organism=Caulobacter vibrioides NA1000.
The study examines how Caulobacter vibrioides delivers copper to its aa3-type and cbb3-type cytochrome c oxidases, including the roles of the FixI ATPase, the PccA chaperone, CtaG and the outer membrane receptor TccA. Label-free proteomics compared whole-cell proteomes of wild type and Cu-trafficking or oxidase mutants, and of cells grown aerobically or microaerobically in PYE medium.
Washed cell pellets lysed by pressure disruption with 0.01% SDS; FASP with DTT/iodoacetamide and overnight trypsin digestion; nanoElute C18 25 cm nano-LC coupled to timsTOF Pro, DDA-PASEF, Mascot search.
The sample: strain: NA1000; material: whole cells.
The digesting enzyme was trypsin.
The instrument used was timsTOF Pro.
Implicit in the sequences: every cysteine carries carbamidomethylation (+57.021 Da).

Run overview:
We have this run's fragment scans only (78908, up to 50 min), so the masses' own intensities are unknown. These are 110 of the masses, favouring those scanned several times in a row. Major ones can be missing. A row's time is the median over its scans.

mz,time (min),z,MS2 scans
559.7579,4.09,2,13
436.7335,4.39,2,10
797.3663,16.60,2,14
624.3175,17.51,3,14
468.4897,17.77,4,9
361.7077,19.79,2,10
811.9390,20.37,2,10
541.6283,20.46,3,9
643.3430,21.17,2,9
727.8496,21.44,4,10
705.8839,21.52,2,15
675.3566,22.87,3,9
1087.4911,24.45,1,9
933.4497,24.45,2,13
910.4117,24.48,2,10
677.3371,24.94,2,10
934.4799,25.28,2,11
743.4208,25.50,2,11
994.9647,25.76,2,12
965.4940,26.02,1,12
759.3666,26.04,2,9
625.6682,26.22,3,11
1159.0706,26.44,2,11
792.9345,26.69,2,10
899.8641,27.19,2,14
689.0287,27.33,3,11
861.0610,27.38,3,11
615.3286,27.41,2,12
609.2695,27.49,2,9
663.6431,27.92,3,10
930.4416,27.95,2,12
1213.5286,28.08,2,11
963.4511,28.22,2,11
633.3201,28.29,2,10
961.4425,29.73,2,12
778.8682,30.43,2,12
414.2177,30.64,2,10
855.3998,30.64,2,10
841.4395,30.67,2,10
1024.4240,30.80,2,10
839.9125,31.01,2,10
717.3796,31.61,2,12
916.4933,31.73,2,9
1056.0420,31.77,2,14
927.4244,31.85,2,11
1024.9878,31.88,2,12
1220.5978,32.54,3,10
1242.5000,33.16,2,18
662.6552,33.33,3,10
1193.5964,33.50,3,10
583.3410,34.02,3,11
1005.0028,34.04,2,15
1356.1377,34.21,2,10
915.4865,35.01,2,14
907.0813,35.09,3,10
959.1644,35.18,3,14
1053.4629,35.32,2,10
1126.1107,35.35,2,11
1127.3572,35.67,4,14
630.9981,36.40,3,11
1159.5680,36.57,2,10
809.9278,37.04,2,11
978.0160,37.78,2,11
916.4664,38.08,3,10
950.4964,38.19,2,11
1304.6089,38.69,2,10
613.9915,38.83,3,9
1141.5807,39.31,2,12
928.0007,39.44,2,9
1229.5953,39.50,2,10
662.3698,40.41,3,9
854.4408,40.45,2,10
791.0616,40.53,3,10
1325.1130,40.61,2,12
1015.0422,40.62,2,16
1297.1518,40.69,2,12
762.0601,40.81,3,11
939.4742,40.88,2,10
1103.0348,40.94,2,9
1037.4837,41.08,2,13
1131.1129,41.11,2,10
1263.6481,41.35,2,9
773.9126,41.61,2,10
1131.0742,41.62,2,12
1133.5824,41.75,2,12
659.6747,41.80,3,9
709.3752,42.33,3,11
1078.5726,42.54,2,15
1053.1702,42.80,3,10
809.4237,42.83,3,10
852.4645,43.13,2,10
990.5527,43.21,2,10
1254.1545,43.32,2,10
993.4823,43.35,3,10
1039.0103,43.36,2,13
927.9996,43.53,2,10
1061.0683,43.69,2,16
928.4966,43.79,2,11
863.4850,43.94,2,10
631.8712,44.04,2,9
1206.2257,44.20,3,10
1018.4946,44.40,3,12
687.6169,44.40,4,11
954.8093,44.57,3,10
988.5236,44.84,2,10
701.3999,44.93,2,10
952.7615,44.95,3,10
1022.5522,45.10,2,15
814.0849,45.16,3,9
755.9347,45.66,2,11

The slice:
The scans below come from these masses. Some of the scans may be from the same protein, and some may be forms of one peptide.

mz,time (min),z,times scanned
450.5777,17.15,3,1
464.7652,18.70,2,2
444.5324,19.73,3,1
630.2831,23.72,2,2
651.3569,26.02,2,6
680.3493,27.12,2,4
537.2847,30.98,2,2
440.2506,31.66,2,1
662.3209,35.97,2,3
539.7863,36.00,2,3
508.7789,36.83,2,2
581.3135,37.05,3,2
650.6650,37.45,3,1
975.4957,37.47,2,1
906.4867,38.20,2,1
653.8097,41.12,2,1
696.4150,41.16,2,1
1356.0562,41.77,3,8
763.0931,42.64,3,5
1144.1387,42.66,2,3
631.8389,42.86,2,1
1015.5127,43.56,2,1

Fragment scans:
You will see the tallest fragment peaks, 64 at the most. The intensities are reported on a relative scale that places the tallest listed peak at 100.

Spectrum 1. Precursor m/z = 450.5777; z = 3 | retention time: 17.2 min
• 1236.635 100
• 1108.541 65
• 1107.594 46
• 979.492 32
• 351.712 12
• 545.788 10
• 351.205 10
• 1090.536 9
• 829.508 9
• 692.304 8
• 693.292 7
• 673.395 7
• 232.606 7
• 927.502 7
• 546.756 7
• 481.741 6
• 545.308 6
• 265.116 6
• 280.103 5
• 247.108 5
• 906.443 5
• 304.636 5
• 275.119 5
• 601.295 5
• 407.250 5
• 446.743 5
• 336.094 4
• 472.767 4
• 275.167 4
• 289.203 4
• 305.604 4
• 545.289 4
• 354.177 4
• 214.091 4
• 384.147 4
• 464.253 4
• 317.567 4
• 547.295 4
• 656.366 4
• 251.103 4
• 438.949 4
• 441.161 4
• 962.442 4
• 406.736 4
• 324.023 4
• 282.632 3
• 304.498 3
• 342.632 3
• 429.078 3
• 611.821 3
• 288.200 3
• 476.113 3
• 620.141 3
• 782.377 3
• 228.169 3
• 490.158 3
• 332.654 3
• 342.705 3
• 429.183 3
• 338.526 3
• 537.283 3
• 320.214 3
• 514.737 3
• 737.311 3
Peaks accounted for:
y5 673.395
y6 829.508
y7 2+ 472.767
y8 1107.594
y9 1236.635
y5-NH3 656.366
y6-NH3 2+ 406.736
y7-NH3 927.502
y7-NH3 2+ 464.253
y8-H2O 2+ 545.289
y8-NH3 2+ 545.788
Rank 1: IEYDREQLRK - firm, 99%
Protein: Outer membrane protein assembly factor BamA (bamA, A0A0H3C9L0)

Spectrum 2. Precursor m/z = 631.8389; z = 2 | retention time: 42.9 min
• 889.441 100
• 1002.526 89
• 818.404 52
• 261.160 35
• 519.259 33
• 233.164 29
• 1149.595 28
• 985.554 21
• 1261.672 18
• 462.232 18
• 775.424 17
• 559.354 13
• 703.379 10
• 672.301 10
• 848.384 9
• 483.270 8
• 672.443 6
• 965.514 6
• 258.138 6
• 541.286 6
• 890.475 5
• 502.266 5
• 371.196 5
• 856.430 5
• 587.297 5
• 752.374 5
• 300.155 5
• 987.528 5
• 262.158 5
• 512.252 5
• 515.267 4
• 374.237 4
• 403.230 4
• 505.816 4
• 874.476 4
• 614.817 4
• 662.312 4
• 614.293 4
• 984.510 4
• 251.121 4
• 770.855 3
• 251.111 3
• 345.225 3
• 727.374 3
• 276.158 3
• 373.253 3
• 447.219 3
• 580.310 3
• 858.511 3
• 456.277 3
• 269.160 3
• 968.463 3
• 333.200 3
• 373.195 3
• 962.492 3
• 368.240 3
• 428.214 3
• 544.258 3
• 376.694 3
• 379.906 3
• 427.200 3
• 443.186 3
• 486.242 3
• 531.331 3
Peaks accounted for:
y2 276.158
y3 462.232
y4 519.259
y6 703.379
y7 818.404
y8 889.441
y9 1002.526
y10 1149.595
b2 261.160
b9 987.528
y9-H2O 984.510
a2 233.164
internal-IAD 300.155
internal-IADA 371.196
Rank 1: IFIADALGWEK - good, 90%
Protein: Tellurium resistance protein terC (CCNA_03796, A0A0H3CD83)

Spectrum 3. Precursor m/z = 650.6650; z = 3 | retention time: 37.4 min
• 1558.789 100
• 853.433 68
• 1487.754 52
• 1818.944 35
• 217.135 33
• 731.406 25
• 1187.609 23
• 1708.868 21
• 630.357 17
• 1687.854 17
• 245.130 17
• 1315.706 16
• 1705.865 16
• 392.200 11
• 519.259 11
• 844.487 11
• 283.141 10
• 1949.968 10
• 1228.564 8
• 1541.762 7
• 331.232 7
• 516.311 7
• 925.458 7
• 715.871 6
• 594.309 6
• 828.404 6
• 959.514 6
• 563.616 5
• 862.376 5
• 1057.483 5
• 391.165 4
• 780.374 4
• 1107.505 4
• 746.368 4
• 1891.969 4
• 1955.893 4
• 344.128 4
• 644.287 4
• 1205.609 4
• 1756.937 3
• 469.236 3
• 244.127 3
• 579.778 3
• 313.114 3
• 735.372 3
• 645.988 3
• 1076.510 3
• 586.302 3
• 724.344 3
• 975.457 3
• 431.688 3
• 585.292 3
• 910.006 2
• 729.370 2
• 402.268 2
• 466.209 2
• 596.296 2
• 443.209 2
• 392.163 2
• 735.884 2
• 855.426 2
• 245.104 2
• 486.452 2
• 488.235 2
Peaks accounted for:
y3 331.232
y4 402.268
y5 516.311
y6 630.357
y7 731.406
y8 844.487
y9 959.514
y11 1187.609
y11 2+ 594.309
y12 1315.706
y13 2+ 715.871
y14 1487.754
y15 1558.789
y16 1705.865
y16 2+ 853.433
y17 1818.944
b2 245.130
b3 392.200
y14-H2O 2+ 735.372
y15-NH3 1541.762
y16-H2O 1687.854
a2 217.135
internal-DK 244.127
internal-PMD 344.128
Rank 1: MLFAGDKPMDLTNNAALK - firm, 99%
Protein: Tellurium resistance protein terC (CCNA_03796, A0A0H3CD83)

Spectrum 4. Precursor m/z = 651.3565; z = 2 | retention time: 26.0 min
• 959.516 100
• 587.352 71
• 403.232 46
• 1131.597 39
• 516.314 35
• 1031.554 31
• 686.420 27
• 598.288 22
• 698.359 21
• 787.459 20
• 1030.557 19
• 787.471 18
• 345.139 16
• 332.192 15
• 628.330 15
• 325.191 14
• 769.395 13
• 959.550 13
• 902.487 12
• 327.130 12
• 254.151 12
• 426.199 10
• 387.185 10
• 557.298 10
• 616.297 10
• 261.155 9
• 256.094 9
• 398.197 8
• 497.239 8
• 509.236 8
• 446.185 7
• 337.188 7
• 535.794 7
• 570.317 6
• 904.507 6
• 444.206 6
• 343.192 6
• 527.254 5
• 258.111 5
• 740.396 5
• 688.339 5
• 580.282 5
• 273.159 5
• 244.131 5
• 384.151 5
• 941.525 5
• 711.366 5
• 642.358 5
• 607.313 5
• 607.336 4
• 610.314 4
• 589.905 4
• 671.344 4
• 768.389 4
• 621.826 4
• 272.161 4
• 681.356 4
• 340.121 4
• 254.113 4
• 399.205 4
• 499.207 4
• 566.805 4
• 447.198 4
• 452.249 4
Peaks accounted for:
y2 261.155
y3 332.192
y4 403.232
y5 516.314
y6 587.352
y7 686.420
y8 787.471
y9 902.487
y10 959.516
y11 1030.557
y12 1131.597
b3 272.161
b4 343.192
b7 616.297
y2-NH3 244.131
y6-NH3 570.317
y12-H2O 2+ 557.298
y13-NH3 2+ 607.336
b3-H2O 254.151
b4-H2O 325.191
b6-H2O 497.239
b7-H2O 598.288
b9-H2O 768.389
precursor-H2O 2+ 642.358
internal-TAGD 345.139
internal-DTVA 387.185
Rank 1: AVTAGDTVAIAANK - firm, 99%
Protein: Cysteine--tRNA ligase (cysS, B8GZS3)

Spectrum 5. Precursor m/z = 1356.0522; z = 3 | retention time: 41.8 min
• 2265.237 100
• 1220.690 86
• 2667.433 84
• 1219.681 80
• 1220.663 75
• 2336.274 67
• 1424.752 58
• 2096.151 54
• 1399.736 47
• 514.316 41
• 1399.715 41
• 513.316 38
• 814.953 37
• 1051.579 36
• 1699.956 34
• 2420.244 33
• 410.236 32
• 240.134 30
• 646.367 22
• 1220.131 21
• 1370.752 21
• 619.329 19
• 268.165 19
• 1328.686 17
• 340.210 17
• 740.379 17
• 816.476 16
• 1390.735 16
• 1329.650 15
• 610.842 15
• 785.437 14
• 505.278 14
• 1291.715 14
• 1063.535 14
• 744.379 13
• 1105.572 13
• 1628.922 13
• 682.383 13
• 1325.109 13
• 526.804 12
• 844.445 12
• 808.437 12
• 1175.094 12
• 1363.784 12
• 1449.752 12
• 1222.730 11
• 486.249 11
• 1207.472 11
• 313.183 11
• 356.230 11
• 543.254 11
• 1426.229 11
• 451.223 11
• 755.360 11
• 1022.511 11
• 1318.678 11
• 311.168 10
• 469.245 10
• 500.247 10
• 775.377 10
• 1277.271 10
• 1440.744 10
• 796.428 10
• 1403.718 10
Peaks accounted for: no assignments
Rank 1: none found

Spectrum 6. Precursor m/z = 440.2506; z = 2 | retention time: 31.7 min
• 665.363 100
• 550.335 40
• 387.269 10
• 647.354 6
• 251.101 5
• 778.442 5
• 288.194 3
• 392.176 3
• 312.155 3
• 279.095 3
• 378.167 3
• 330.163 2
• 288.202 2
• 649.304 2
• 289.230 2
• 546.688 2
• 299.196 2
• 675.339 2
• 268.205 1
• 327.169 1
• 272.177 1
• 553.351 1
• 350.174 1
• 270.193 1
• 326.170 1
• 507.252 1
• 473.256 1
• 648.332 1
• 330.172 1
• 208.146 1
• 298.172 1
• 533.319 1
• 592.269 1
Peaks accounted for:
y2 288.202
y3 387.269
y4 550.335
y5 665.363
y6 778.442
b3 330.163
y2-H2O 270.193
y5-H2O 647.354
y5-NH3 648.332
b3-H2O 312.155
internal-DY-CO 251.101
internal-DY 279.095
internal-DYV 378.167
Rank 1: TLDYVLR - firm, 99%
Protein: Outer membrane protein assembly factor BamA (bamA, A0A0H3C9L0)

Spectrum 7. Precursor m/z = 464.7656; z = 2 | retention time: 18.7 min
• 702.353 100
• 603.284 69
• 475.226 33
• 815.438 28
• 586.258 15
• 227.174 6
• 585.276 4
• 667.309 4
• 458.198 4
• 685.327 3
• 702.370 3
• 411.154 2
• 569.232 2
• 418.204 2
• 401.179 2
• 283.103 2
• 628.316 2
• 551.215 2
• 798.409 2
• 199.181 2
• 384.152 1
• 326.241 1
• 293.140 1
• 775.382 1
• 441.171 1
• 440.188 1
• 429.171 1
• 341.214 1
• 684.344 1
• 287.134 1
Peaks accounted for:
y3 418.204
y4 475.226
y5 603.284
y6 702.353
y7 815.438
b2 227.174
b3 326.241
y2-NH3 287.134
y3-NH3 401.179
y4-NH3 458.198
y5-H2O 585.276
y5-NH3 586.258
y5-H2O 2+ 293.140
y6-H2O 684.344
y6-NH3 685.327
y7-NH3 798.409
a2 199.181
internal-QGNE 429.171
Rank 1: ILVQGNER - firm, 99%
Protein: Outer membrane protein assembly factor BamA (bamA, A0A0H3C9L0)

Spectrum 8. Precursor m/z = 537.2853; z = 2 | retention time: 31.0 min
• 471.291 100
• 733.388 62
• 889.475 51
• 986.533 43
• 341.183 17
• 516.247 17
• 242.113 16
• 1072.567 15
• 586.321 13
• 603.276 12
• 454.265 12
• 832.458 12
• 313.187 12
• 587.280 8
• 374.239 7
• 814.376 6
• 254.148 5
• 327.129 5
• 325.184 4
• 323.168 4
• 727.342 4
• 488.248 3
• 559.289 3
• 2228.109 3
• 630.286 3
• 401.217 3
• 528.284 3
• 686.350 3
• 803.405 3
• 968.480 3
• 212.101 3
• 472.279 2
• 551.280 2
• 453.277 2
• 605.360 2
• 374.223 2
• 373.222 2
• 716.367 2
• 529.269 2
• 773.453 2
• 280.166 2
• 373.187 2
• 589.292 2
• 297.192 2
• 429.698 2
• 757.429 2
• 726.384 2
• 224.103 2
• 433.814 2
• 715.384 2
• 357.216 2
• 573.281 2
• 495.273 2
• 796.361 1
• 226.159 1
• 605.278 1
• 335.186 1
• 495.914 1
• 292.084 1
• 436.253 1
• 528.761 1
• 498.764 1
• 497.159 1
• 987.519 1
Peaks accounted for:
y3 374.239
y4 471.291
y5 586.321
y6 733.388
y7 832.458
y8 889.475
y9 986.533
b3 242.113
b4 341.183
b5 488.248
b6 603.276
b8 814.376
y3-NH3 357.216
y4-NH3 454.265
y6-H2O 715.384
y6-NH3 716.367
b3-H2O 224.103
b4-H2O 323.168
b8-H2O 796.361
a4 313.187
precursor-H2O 2+ 528.284
internal-PN 212.101
internal-PGV 254.148
internal-PNI 325.184
internal-DPN 327.129
internal-PGVF 401.217
internal-PGVFD 516.247
Rank 1: SPGVFDPNIK - firm, 99%
Protein: Outer membrane protein assembly factor BamA (bamA, A0A0H3C9L0)

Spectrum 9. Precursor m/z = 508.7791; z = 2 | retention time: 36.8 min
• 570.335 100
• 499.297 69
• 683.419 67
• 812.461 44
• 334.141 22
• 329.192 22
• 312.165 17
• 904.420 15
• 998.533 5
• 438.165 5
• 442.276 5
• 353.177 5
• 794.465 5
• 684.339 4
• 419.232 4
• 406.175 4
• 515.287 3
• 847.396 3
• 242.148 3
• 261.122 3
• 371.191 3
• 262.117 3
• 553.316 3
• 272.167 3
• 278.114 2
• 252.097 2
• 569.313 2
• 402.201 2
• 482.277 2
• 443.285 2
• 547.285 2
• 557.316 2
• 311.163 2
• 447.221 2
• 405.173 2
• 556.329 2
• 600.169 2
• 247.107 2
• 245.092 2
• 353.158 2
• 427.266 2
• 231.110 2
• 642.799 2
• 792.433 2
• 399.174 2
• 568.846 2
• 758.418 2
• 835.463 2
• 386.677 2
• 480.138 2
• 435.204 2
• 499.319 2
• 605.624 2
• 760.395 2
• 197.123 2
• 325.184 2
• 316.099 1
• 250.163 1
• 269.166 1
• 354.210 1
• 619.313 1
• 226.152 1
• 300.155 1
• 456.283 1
Peaks accounted for:
y3 329.192
y4 442.276
y5 499.297
y6 570.335
y7 683.419
y8 812.461
b3 334.141
b4 447.221
y3-NH3 312.165
internal-IAG 242.148
internal-GIGP 325.184
internal-EIAG 371.191
Rank 1: GFEIAGIGPR - firm, 99%
Protein: Outer membrane protein assembly factor BamA (bamA, A0A0H3C9L0)

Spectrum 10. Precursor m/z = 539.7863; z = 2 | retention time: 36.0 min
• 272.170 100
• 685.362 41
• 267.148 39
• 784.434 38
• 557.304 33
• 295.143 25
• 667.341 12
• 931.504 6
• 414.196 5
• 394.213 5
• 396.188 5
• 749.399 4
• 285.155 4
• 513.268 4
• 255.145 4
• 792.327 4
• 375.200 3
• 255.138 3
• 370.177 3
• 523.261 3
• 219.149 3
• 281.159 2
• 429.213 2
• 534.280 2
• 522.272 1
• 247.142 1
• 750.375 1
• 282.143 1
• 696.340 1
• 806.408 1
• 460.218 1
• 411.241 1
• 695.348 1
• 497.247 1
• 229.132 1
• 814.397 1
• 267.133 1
Peaks accounted for:
y2 272.170
y5 557.304
y6 685.362
y7 784.434
y8 931.504
b2 295.143
b3 394.213
b4 522.272
y2-NH3 255.145
y3-NH3 370.177
a2 267.148
internal-FV-CO 219.149
internal-FV 247.142
internal-VQG 285.155
internal-FVQ 375.200
internal-QGID 414.196
Rank 1: FFVQGIDPR - firm, 99%
Protein: Tellurium resistance protein terC (CCNA_03796, A0A0H3CD83)

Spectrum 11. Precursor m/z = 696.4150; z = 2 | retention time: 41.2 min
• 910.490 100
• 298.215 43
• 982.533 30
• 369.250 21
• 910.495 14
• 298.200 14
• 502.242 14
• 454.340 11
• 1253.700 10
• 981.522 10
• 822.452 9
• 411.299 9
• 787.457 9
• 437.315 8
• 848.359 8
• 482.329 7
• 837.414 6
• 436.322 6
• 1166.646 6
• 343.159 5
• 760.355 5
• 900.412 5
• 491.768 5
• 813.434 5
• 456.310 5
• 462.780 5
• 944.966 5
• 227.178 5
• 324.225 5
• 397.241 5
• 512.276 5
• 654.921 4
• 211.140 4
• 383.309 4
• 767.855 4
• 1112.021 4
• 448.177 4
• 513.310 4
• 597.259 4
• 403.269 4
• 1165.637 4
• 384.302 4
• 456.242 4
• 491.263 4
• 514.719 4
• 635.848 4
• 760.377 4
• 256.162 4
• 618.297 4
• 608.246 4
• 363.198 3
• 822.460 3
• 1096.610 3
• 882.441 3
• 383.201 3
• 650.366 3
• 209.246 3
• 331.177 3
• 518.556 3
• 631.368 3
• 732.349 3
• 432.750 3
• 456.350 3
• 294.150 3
Peaks accounted for:
y5 513.310
y7 813.434
y8 910.490
y9 981.522
y9 2+ 491.263
y11 1165.637
b2 227.178
b3 298.215
b4 411.299
b5 482.329
y12-NH3 2+ 631.368
a5 454.340
internal-ALA 256.162
internal-LALA 369.250
Rank 1: LLALAPWNRPAVA - firm, 99%
Protein: Rhodanese-related sulfurtransferase (CCNA_02956, A0A0H3CBY0)

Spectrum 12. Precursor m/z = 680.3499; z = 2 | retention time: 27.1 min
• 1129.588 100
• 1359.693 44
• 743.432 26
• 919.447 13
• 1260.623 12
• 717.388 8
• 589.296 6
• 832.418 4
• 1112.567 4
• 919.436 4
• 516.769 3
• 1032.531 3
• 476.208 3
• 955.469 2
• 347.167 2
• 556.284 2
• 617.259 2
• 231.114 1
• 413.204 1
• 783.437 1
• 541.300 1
Peaks accounted for:
y3 347.167
y4 476.208
y5 589.296
y6 717.388
y7 832.418
y8 919.447
y9 1032.531
y9 2+ 516.769
y10 1129.588
y11 1260.623
b2 231.114
y10-NH3 1112.567
precursor 1359.693
internal-PISD 413.204
internal-PISDK 541.300
Rank 1: VMPISDKLEGDR - firm, 99%
Protein: Tellurium resistance protein terC (CCNA_03796, A0A0H3CD83)

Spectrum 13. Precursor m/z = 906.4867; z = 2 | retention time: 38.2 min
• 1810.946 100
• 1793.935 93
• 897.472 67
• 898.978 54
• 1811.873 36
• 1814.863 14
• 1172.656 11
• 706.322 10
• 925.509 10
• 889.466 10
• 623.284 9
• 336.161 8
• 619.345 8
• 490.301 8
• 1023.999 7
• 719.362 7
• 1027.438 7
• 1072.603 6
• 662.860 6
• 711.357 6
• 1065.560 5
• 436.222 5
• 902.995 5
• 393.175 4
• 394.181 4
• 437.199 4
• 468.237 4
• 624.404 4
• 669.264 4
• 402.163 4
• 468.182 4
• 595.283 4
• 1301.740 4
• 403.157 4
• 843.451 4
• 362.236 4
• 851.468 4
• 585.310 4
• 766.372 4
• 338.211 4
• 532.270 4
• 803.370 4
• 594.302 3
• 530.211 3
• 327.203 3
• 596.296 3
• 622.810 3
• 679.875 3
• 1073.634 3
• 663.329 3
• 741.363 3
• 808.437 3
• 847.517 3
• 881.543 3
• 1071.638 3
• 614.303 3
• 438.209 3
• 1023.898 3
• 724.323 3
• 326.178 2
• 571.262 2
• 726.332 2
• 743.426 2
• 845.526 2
Peaks accounted for:
y3 362.236
y4 490.301
y5 619.345
y7 845.526
y10 1172.656
y11 2+ 679.875
b6 741.363
b4-H2O 436.222
b4-NH3 437.199
b5-NH3 623.284
b6-NH3 724.323
precursor-H2O 2+ 897.472
Rank 1: QPLDWTPELLEQSKK - good, 90%
Protein: Cysteine--tRNA ligase (cysS, B8GZS3)

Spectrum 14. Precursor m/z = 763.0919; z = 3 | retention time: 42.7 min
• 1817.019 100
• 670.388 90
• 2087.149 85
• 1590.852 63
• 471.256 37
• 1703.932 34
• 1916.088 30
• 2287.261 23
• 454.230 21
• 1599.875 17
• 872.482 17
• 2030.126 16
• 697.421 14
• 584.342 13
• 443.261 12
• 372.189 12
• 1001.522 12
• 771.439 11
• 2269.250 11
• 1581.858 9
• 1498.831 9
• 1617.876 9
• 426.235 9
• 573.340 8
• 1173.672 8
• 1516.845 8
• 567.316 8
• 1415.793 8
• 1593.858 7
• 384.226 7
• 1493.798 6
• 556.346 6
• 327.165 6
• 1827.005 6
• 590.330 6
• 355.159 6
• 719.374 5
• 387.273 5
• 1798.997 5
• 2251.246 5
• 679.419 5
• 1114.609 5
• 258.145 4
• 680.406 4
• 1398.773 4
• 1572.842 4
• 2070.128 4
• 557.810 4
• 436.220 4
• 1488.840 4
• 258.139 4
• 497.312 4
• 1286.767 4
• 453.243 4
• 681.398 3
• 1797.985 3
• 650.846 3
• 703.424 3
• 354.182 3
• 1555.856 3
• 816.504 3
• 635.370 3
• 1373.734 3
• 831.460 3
Peaks accounted for:
y3 387.273
y5 573.340
y6 670.388
y7 771.439
y8 872.482
y9 1001.522
y10 1114.609
y10 2+ 557.810
y13 1493.798
y14 1590.852
y15 1703.932
y16 1817.019
y17 1916.088
y18 2030.126
y19 2087.149
b3 258.145
b4 372.189
b5 471.256
b6 584.342
b7 697.421
b11 1173.672
b13 1415.793
b14 1516.845
b15 1617.876
y14-H2O 1572.842
y16-H2O 1798.997
y19-NH3 2070.128
b4-H2O 354.182
b4-NH3 355.159
b5-H2O 453.243
b5-NH3 454.230
b6-NH3 567.316
b7-H2O 679.419
b7-NH3 680.406
b12-NH3 2+ 635.370
b13-NH3 1398.773
b14-H2O 1498.831
b15-H2O 1599.875
a5 443.261
a6 556.346
a14 1488.840
precursor 2287.261
internal-LGNV 384.226
internal-PHELL 590.330
internal-PHELLE 719.374
Rank 1: SLGNVIIPHELLETTPGEVIR - firm, 99%
Protein: Cysteine--tRNA ligase (cysS, B8GZS3)

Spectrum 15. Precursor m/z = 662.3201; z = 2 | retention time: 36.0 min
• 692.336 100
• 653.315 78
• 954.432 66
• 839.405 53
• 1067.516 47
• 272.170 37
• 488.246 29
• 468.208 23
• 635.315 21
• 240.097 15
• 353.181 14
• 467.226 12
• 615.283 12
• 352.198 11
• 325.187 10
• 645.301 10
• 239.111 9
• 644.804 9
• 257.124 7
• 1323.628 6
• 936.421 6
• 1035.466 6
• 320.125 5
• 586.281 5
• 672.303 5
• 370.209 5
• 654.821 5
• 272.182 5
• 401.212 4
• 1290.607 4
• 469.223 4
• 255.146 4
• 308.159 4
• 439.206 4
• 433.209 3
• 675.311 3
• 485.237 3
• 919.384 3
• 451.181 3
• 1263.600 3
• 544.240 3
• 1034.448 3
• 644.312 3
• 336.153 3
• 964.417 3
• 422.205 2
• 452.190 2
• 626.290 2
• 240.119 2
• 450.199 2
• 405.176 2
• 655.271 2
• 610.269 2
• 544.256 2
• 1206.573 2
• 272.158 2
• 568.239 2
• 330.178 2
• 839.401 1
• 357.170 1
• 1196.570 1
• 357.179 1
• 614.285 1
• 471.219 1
Peaks accounted for:
y2 272.170
y3 401.212
y4 488.246
y5 635.315
y6 692.336
y7 839.405
y8 954.432
y9 1067.516
b2 257.124
b3 370.209
b4 485.237
y2-NH3 255.146
y4-NH3 471.219
y6-NH3 675.311
y8-H2O 936.421
b2-H2O 239.111
b2-NH3 240.097
b3-H2O 352.198
b3-NH3 353.181
b4-H2O 467.226
b4-NH3 468.208
b5-NH3 615.283
b6-NH3 672.303
precursor-H2O 2+ 653.315
precursor 1323.628
internal-DFG 320.125
internal-QID 357.179
internal-IDFG 433.209
Rank 1: QQIDFGFSEPR - firm, 99%
Protein: Outer membrane protein assembly factor BamA (bamA, A0A0H3C9L0)

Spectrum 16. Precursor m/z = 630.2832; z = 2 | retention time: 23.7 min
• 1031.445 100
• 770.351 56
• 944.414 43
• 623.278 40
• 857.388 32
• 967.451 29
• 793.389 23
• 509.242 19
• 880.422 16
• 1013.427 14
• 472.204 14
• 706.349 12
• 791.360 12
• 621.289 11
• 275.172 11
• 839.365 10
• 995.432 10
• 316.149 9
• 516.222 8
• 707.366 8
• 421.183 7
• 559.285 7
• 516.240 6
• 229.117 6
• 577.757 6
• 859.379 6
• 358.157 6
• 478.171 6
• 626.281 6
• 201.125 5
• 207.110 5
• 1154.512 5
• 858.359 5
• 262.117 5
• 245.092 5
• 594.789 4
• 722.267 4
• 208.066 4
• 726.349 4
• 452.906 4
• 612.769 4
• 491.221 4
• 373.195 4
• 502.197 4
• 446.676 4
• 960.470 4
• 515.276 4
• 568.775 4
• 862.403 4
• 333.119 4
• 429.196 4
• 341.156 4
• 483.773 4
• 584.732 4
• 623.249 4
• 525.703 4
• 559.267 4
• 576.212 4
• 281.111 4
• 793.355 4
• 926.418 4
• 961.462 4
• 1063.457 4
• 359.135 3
Peaks accounted for:
y3 275.172
y5 509.242
y6 623.278
y7 770.351
y8 857.388
y8 2+ 429.196
y9 944.414
y10 1031.445
y10 2+ 516.222
b2 229.117
b3 316.149
y5-H2O 491.221
y6-CH4SO 559.285
y7-CH4SO 706.349
y8-CH4SO 793.389
y8-H2O 839.365
y9-CH4SO 880.422
y9-H2O 926.418
y10-CH4SO 967.451
y10-H2O 1013.427
b5-H2O 472.204
a2 201.125
precursor-H2O 2+ 621.289
internal-FN 262.117
Rank 1: DISSSFNSM[Oxidation]GAK - firm, 99%
Protein: Outer membrane protein assembly factor BamA (bamA, A0A0H3C9L0)

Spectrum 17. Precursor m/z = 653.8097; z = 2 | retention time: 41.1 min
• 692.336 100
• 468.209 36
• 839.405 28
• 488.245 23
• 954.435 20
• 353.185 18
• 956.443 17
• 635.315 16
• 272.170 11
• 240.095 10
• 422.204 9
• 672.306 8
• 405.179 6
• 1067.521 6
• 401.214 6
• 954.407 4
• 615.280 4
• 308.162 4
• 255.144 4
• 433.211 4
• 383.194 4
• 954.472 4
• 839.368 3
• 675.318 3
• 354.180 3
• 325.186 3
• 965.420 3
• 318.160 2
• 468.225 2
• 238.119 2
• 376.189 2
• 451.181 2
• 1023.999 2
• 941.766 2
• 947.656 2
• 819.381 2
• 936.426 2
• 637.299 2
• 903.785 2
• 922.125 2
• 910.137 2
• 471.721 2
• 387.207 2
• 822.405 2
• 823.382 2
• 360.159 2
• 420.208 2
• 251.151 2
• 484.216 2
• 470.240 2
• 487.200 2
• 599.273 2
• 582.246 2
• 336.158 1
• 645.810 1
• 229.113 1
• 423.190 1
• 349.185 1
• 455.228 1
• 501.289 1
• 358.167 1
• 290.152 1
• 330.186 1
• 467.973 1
Compared with scan 15, the neutral mass is about 17.02 Da lighter. Recurring here: that scan's y2, y3, y4, y5, y6, y7, y8 and y9. Moved by the same mass: scan 15's b3 to 353.185, b4 to 468.209.
Peaks accounted for:
y2 272.170
y3 401.214
y4 488.245
y5 635.315
y5 2+ 318.160
y6 692.336
y7 839.405
y7 2+ 420.208
y8 954.435
y9 1067.521
b2 240.095
b3 353.185
b4 468.209
b5 615.280
b6 672.306
b7 819.381
y2-NH3 255.144
y4-H2O 470.240
y6-NH3 675.318
y8-H2O 936.426
b3-NH3 336.158
b4-NH3 451.181
a3 325.186
internal-IDF 376.189
internal-IDFG 433.211
Rank 1: [Gln->pyro-Glu]-QQIDFGFSEPR - firm, 99%
Protein: Outer membrane protein assembly factor BamA (bamA, A0A0H3C9L0)

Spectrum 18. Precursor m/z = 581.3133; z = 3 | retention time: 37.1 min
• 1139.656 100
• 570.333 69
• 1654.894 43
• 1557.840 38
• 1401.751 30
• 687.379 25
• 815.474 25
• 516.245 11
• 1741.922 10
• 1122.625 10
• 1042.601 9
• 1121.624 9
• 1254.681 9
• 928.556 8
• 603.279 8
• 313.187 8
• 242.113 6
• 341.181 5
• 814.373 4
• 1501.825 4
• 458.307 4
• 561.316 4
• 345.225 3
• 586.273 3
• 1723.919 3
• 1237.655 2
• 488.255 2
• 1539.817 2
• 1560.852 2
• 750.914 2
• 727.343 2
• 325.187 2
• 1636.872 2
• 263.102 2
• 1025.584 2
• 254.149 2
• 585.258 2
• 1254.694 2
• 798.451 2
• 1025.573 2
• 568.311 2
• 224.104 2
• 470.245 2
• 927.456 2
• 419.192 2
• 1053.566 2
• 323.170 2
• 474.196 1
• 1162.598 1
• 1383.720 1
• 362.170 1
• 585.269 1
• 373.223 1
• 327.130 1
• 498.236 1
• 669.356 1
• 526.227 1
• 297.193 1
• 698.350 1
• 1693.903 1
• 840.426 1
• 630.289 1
Compared with scan 8, this peptide measures about 668.36 Da heavier. Recurring here: scan 8's b3, b4, b5, b6 and b8. Moved by the same mass: that scan's y3 to 1042.601 (y9 here), y4 to 1139.656 (y10 here), y5 to 1254.681 (y11 here), y6 to 1401.751 (y12 here), y8 to 1557.840 (y14 here).
Peaks accounted for:
y3 345.225
y4 458.307
y6 687.379
y7 815.474
y8 928.556
y9 1042.601
y10 1139.656
y10 2+ 570.333
y11 1254.681
y12 1401.751
y13 2+ 750.914
y14 1557.840
y15 1654.894
b3 242.113
b4 341.181
b5 488.255
b6 603.279
b8 814.373
b9 927.456
y7-NH3 798.451
y9-NH3 1025.573
y10-NH3 1122.625
y11-NH3 1237.655
y14-H2O 1539.817
y15-H2O 1636.872
b3-H2O 224.104
b4-H2O 323.170
b5-H2O 470.245
b6-H2O 585.269
a4 313.187
precursor 1741.922
internal-PGV 254.149
internal-FD 263.102
internal-PNI 325.187
internal-DPN 327.130
internal-VFD 362.170
internal-GVFD 419.192
internal-FDPN 474.196
internal-PGVFD 516.245
internal-PNIKD 568.311
Rank 1: SPGVFDPNIKDNLGLR - firm, 99%
Protein: Outer membrane protein assembly factor BamA (bamA, A0A0H3C9L0)

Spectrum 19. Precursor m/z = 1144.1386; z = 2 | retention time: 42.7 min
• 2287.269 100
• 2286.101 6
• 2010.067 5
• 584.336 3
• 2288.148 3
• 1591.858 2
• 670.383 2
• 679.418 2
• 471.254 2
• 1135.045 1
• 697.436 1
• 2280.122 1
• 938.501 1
Same neutral mass as scan 14, in a different charge state and at about the same time. The peaks in common include that scan's b5, b6, b7 and y6.
Peaks accounted for:
y6 670.383
b5 471.254
b6 584.336
b7 697.436
b7-H2O 679.418
precursor 2287.269
Rank 1: SLGNVIIPHELLETTPGEVIR - tentative, 60%
Protein: Cysteine--tRNA ligase (cysS, B8GZS3), if the peptide is right

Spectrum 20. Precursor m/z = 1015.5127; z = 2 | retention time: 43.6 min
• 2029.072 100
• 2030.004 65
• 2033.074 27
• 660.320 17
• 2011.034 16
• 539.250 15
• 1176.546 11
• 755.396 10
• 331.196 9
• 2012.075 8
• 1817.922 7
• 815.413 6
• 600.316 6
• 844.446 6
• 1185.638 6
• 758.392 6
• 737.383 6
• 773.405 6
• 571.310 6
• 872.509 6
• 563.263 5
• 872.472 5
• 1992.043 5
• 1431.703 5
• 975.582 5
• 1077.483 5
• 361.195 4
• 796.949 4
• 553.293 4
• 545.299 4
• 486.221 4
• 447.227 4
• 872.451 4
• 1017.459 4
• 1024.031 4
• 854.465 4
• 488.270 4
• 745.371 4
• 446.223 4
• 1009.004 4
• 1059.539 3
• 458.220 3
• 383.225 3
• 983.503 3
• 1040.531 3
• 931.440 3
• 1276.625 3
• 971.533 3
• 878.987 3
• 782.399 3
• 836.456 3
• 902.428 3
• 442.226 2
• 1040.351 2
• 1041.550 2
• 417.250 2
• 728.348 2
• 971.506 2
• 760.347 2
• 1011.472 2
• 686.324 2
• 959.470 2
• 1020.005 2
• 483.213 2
Peaks accounted for:
y2 361.195
y7 758.392
y8 815.413
y10 1077.483
y10 2+ 539.250
y11 1176.546
y14 1431.703
b5 486.221
b8 755.396
b9 854.465
b8-H2O 737.383
b9-H2O 836.456
precursor-CH4SO 2+ 983.503
precursor 2030.004
Rank 1: GELDALGVVVM[Oxidation]DGPAGATWR - good, 90%
Protein: Cysteine--tRNA ligase (cysS, B8GZS3)
Probably co-isolated: IVSTSQEVDVVVLDVDPSK, 2+, precursor 1015.04. Ions: y3 331.196, y4 446.223, b5 488.270, y6 660.320, b7 745.371, y7 773.405, b8 844.446, y8 872.472, b9 959.470, y11 1185.638

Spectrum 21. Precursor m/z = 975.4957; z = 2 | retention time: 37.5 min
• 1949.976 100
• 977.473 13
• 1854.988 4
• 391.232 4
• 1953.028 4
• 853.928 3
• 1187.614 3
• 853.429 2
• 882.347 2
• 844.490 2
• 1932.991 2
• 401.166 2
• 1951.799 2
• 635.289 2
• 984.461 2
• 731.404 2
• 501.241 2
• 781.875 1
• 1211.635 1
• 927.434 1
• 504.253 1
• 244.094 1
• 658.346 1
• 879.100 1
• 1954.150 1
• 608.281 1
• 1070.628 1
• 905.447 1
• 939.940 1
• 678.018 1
The same neutral mass as scan 3, at another charge and at about the same time. Recurring here: that scan's y7, y8, y11 and y16 2+.
Peaks accounted for:
y7 731.404
y8 844.490
y11 1187.614
y12 2+ 658.346
y16 2+ 853.429
b6 635.289
precursor 1949.976
y16 2+ 13C 853.928
Rank 1: MLFAGDKPMDLTNNAALK - good, 90%
Protein: Tellurium resistance protein terC (CCNA_03796, A0A0H3CD83)

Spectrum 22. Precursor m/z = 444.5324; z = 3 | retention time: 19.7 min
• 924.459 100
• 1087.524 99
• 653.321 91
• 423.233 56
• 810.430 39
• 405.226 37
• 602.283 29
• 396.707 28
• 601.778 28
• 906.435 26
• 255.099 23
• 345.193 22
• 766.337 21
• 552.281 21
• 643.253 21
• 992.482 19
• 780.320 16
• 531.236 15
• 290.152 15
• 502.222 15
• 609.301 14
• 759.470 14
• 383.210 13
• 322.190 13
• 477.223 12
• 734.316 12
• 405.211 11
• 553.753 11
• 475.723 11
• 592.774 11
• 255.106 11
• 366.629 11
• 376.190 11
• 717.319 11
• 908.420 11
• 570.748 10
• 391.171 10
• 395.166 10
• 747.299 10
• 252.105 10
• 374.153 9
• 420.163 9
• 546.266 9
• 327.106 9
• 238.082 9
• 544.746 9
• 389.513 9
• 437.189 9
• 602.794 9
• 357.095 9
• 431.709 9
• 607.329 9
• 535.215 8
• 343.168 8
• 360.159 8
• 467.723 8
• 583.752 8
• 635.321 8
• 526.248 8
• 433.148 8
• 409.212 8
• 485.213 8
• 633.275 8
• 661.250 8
Peaks accounted for:
y2 322.190
y3 423.233
y4 552.281
y7 924.459
y8 1087.524
y9 2+ 601.778
b6 780.320
y3-H2O 405.226
y5-H2O 635.321
y6-NH3 2+ 396.707
y9-H2O 2+ 592.774
y9 2+ 13C 602.283
Rank 1: EDYDRTETFR - firm, 99%
Protein: Outer membrane protein assembly factor BamA (bamA, A0A0H3C9L0)

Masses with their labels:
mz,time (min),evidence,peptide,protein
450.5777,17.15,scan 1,IEYDREQLRK,bamA
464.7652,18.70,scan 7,ILVQGNER,bamA
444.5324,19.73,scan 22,EDYDRTETFR,bamA
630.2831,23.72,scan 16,DISSSFNSM[Oxidation]GAK,bamA
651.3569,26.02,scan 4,AVTAGDTVAIAANK,cysS
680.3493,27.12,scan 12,VMPISDKLEGDR,Tellurium resistance protein terC (A0A0H3CD83)
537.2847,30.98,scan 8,SPGVFDPNIK,bamA
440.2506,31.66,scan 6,TLDYVLR,bamA
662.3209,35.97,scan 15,QQIDFGFSEPR,bamA
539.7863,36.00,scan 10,FFVQGIDPR,Tellurium resistance protein terC (A0A0H3CD83)
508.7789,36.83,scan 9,GFEIAGIGPR,bamA
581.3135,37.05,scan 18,SPGVFDPNIKDNLGLR,bamA
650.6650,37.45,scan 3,MLFAGDKPMDLTNNAALK,Tellurium resistance protein terC (A0A0H3CD83)
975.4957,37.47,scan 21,MLFAGDKPMDLTNNAALK,Tellurium resistance protein terC (A0A0H3CD83)
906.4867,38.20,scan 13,QPLDWTPELLEQSKK,cysS
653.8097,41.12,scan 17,[Gln->pyro-Glu]-QQIDFGFSEPR,bamA
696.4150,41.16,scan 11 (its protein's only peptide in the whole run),LLALAPWNRPAVA,Rhodanese-related sulfurtransferase (A0A0H3CBY0) (rests on one peptide)
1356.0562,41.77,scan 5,unknown,-
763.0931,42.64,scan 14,SLGNVIIPHELLETTPGEVIR,cysS
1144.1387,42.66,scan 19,SLGNVIIPHELLETTPGEVIR (uncertain),"cysS, if the peptide is right"
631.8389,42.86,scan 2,IFIADALGWEK,Tellurium resistance protein terC (A0A0H3CD83)
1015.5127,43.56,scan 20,GELDALGVVVM[Oxidation]DGPAGATWR,cysS

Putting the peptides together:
- Scans 1, 6, 7, 8, 9, 15, 16, 17, 18 and 22: 9 peptides of Outer membrane protein assembly factor BamA (bamA, A0A0H3C9L0). These scans cover residues 47-54, 234-243, 376-382, 482-492, 664-685, 728-743 and 770-779 of its 787 residues.
- Scans 2, 3, 10, 12 and 21: 4 peptides of Tellurium resistance protein terC (CCNA_03796, A0A0H3CD83). These scans cover residues 159-176, 181-201 and 287-297 of its 336 residues.
- Scans 4, 13, 14 and 20: 4 peptides of Cysteine--tRNA ligase (cysS, B8GZS3). These scans cover residues 273-293, 303-317, 371-384 and 441-460 of its 463 residues. Scan 19 may belong here too.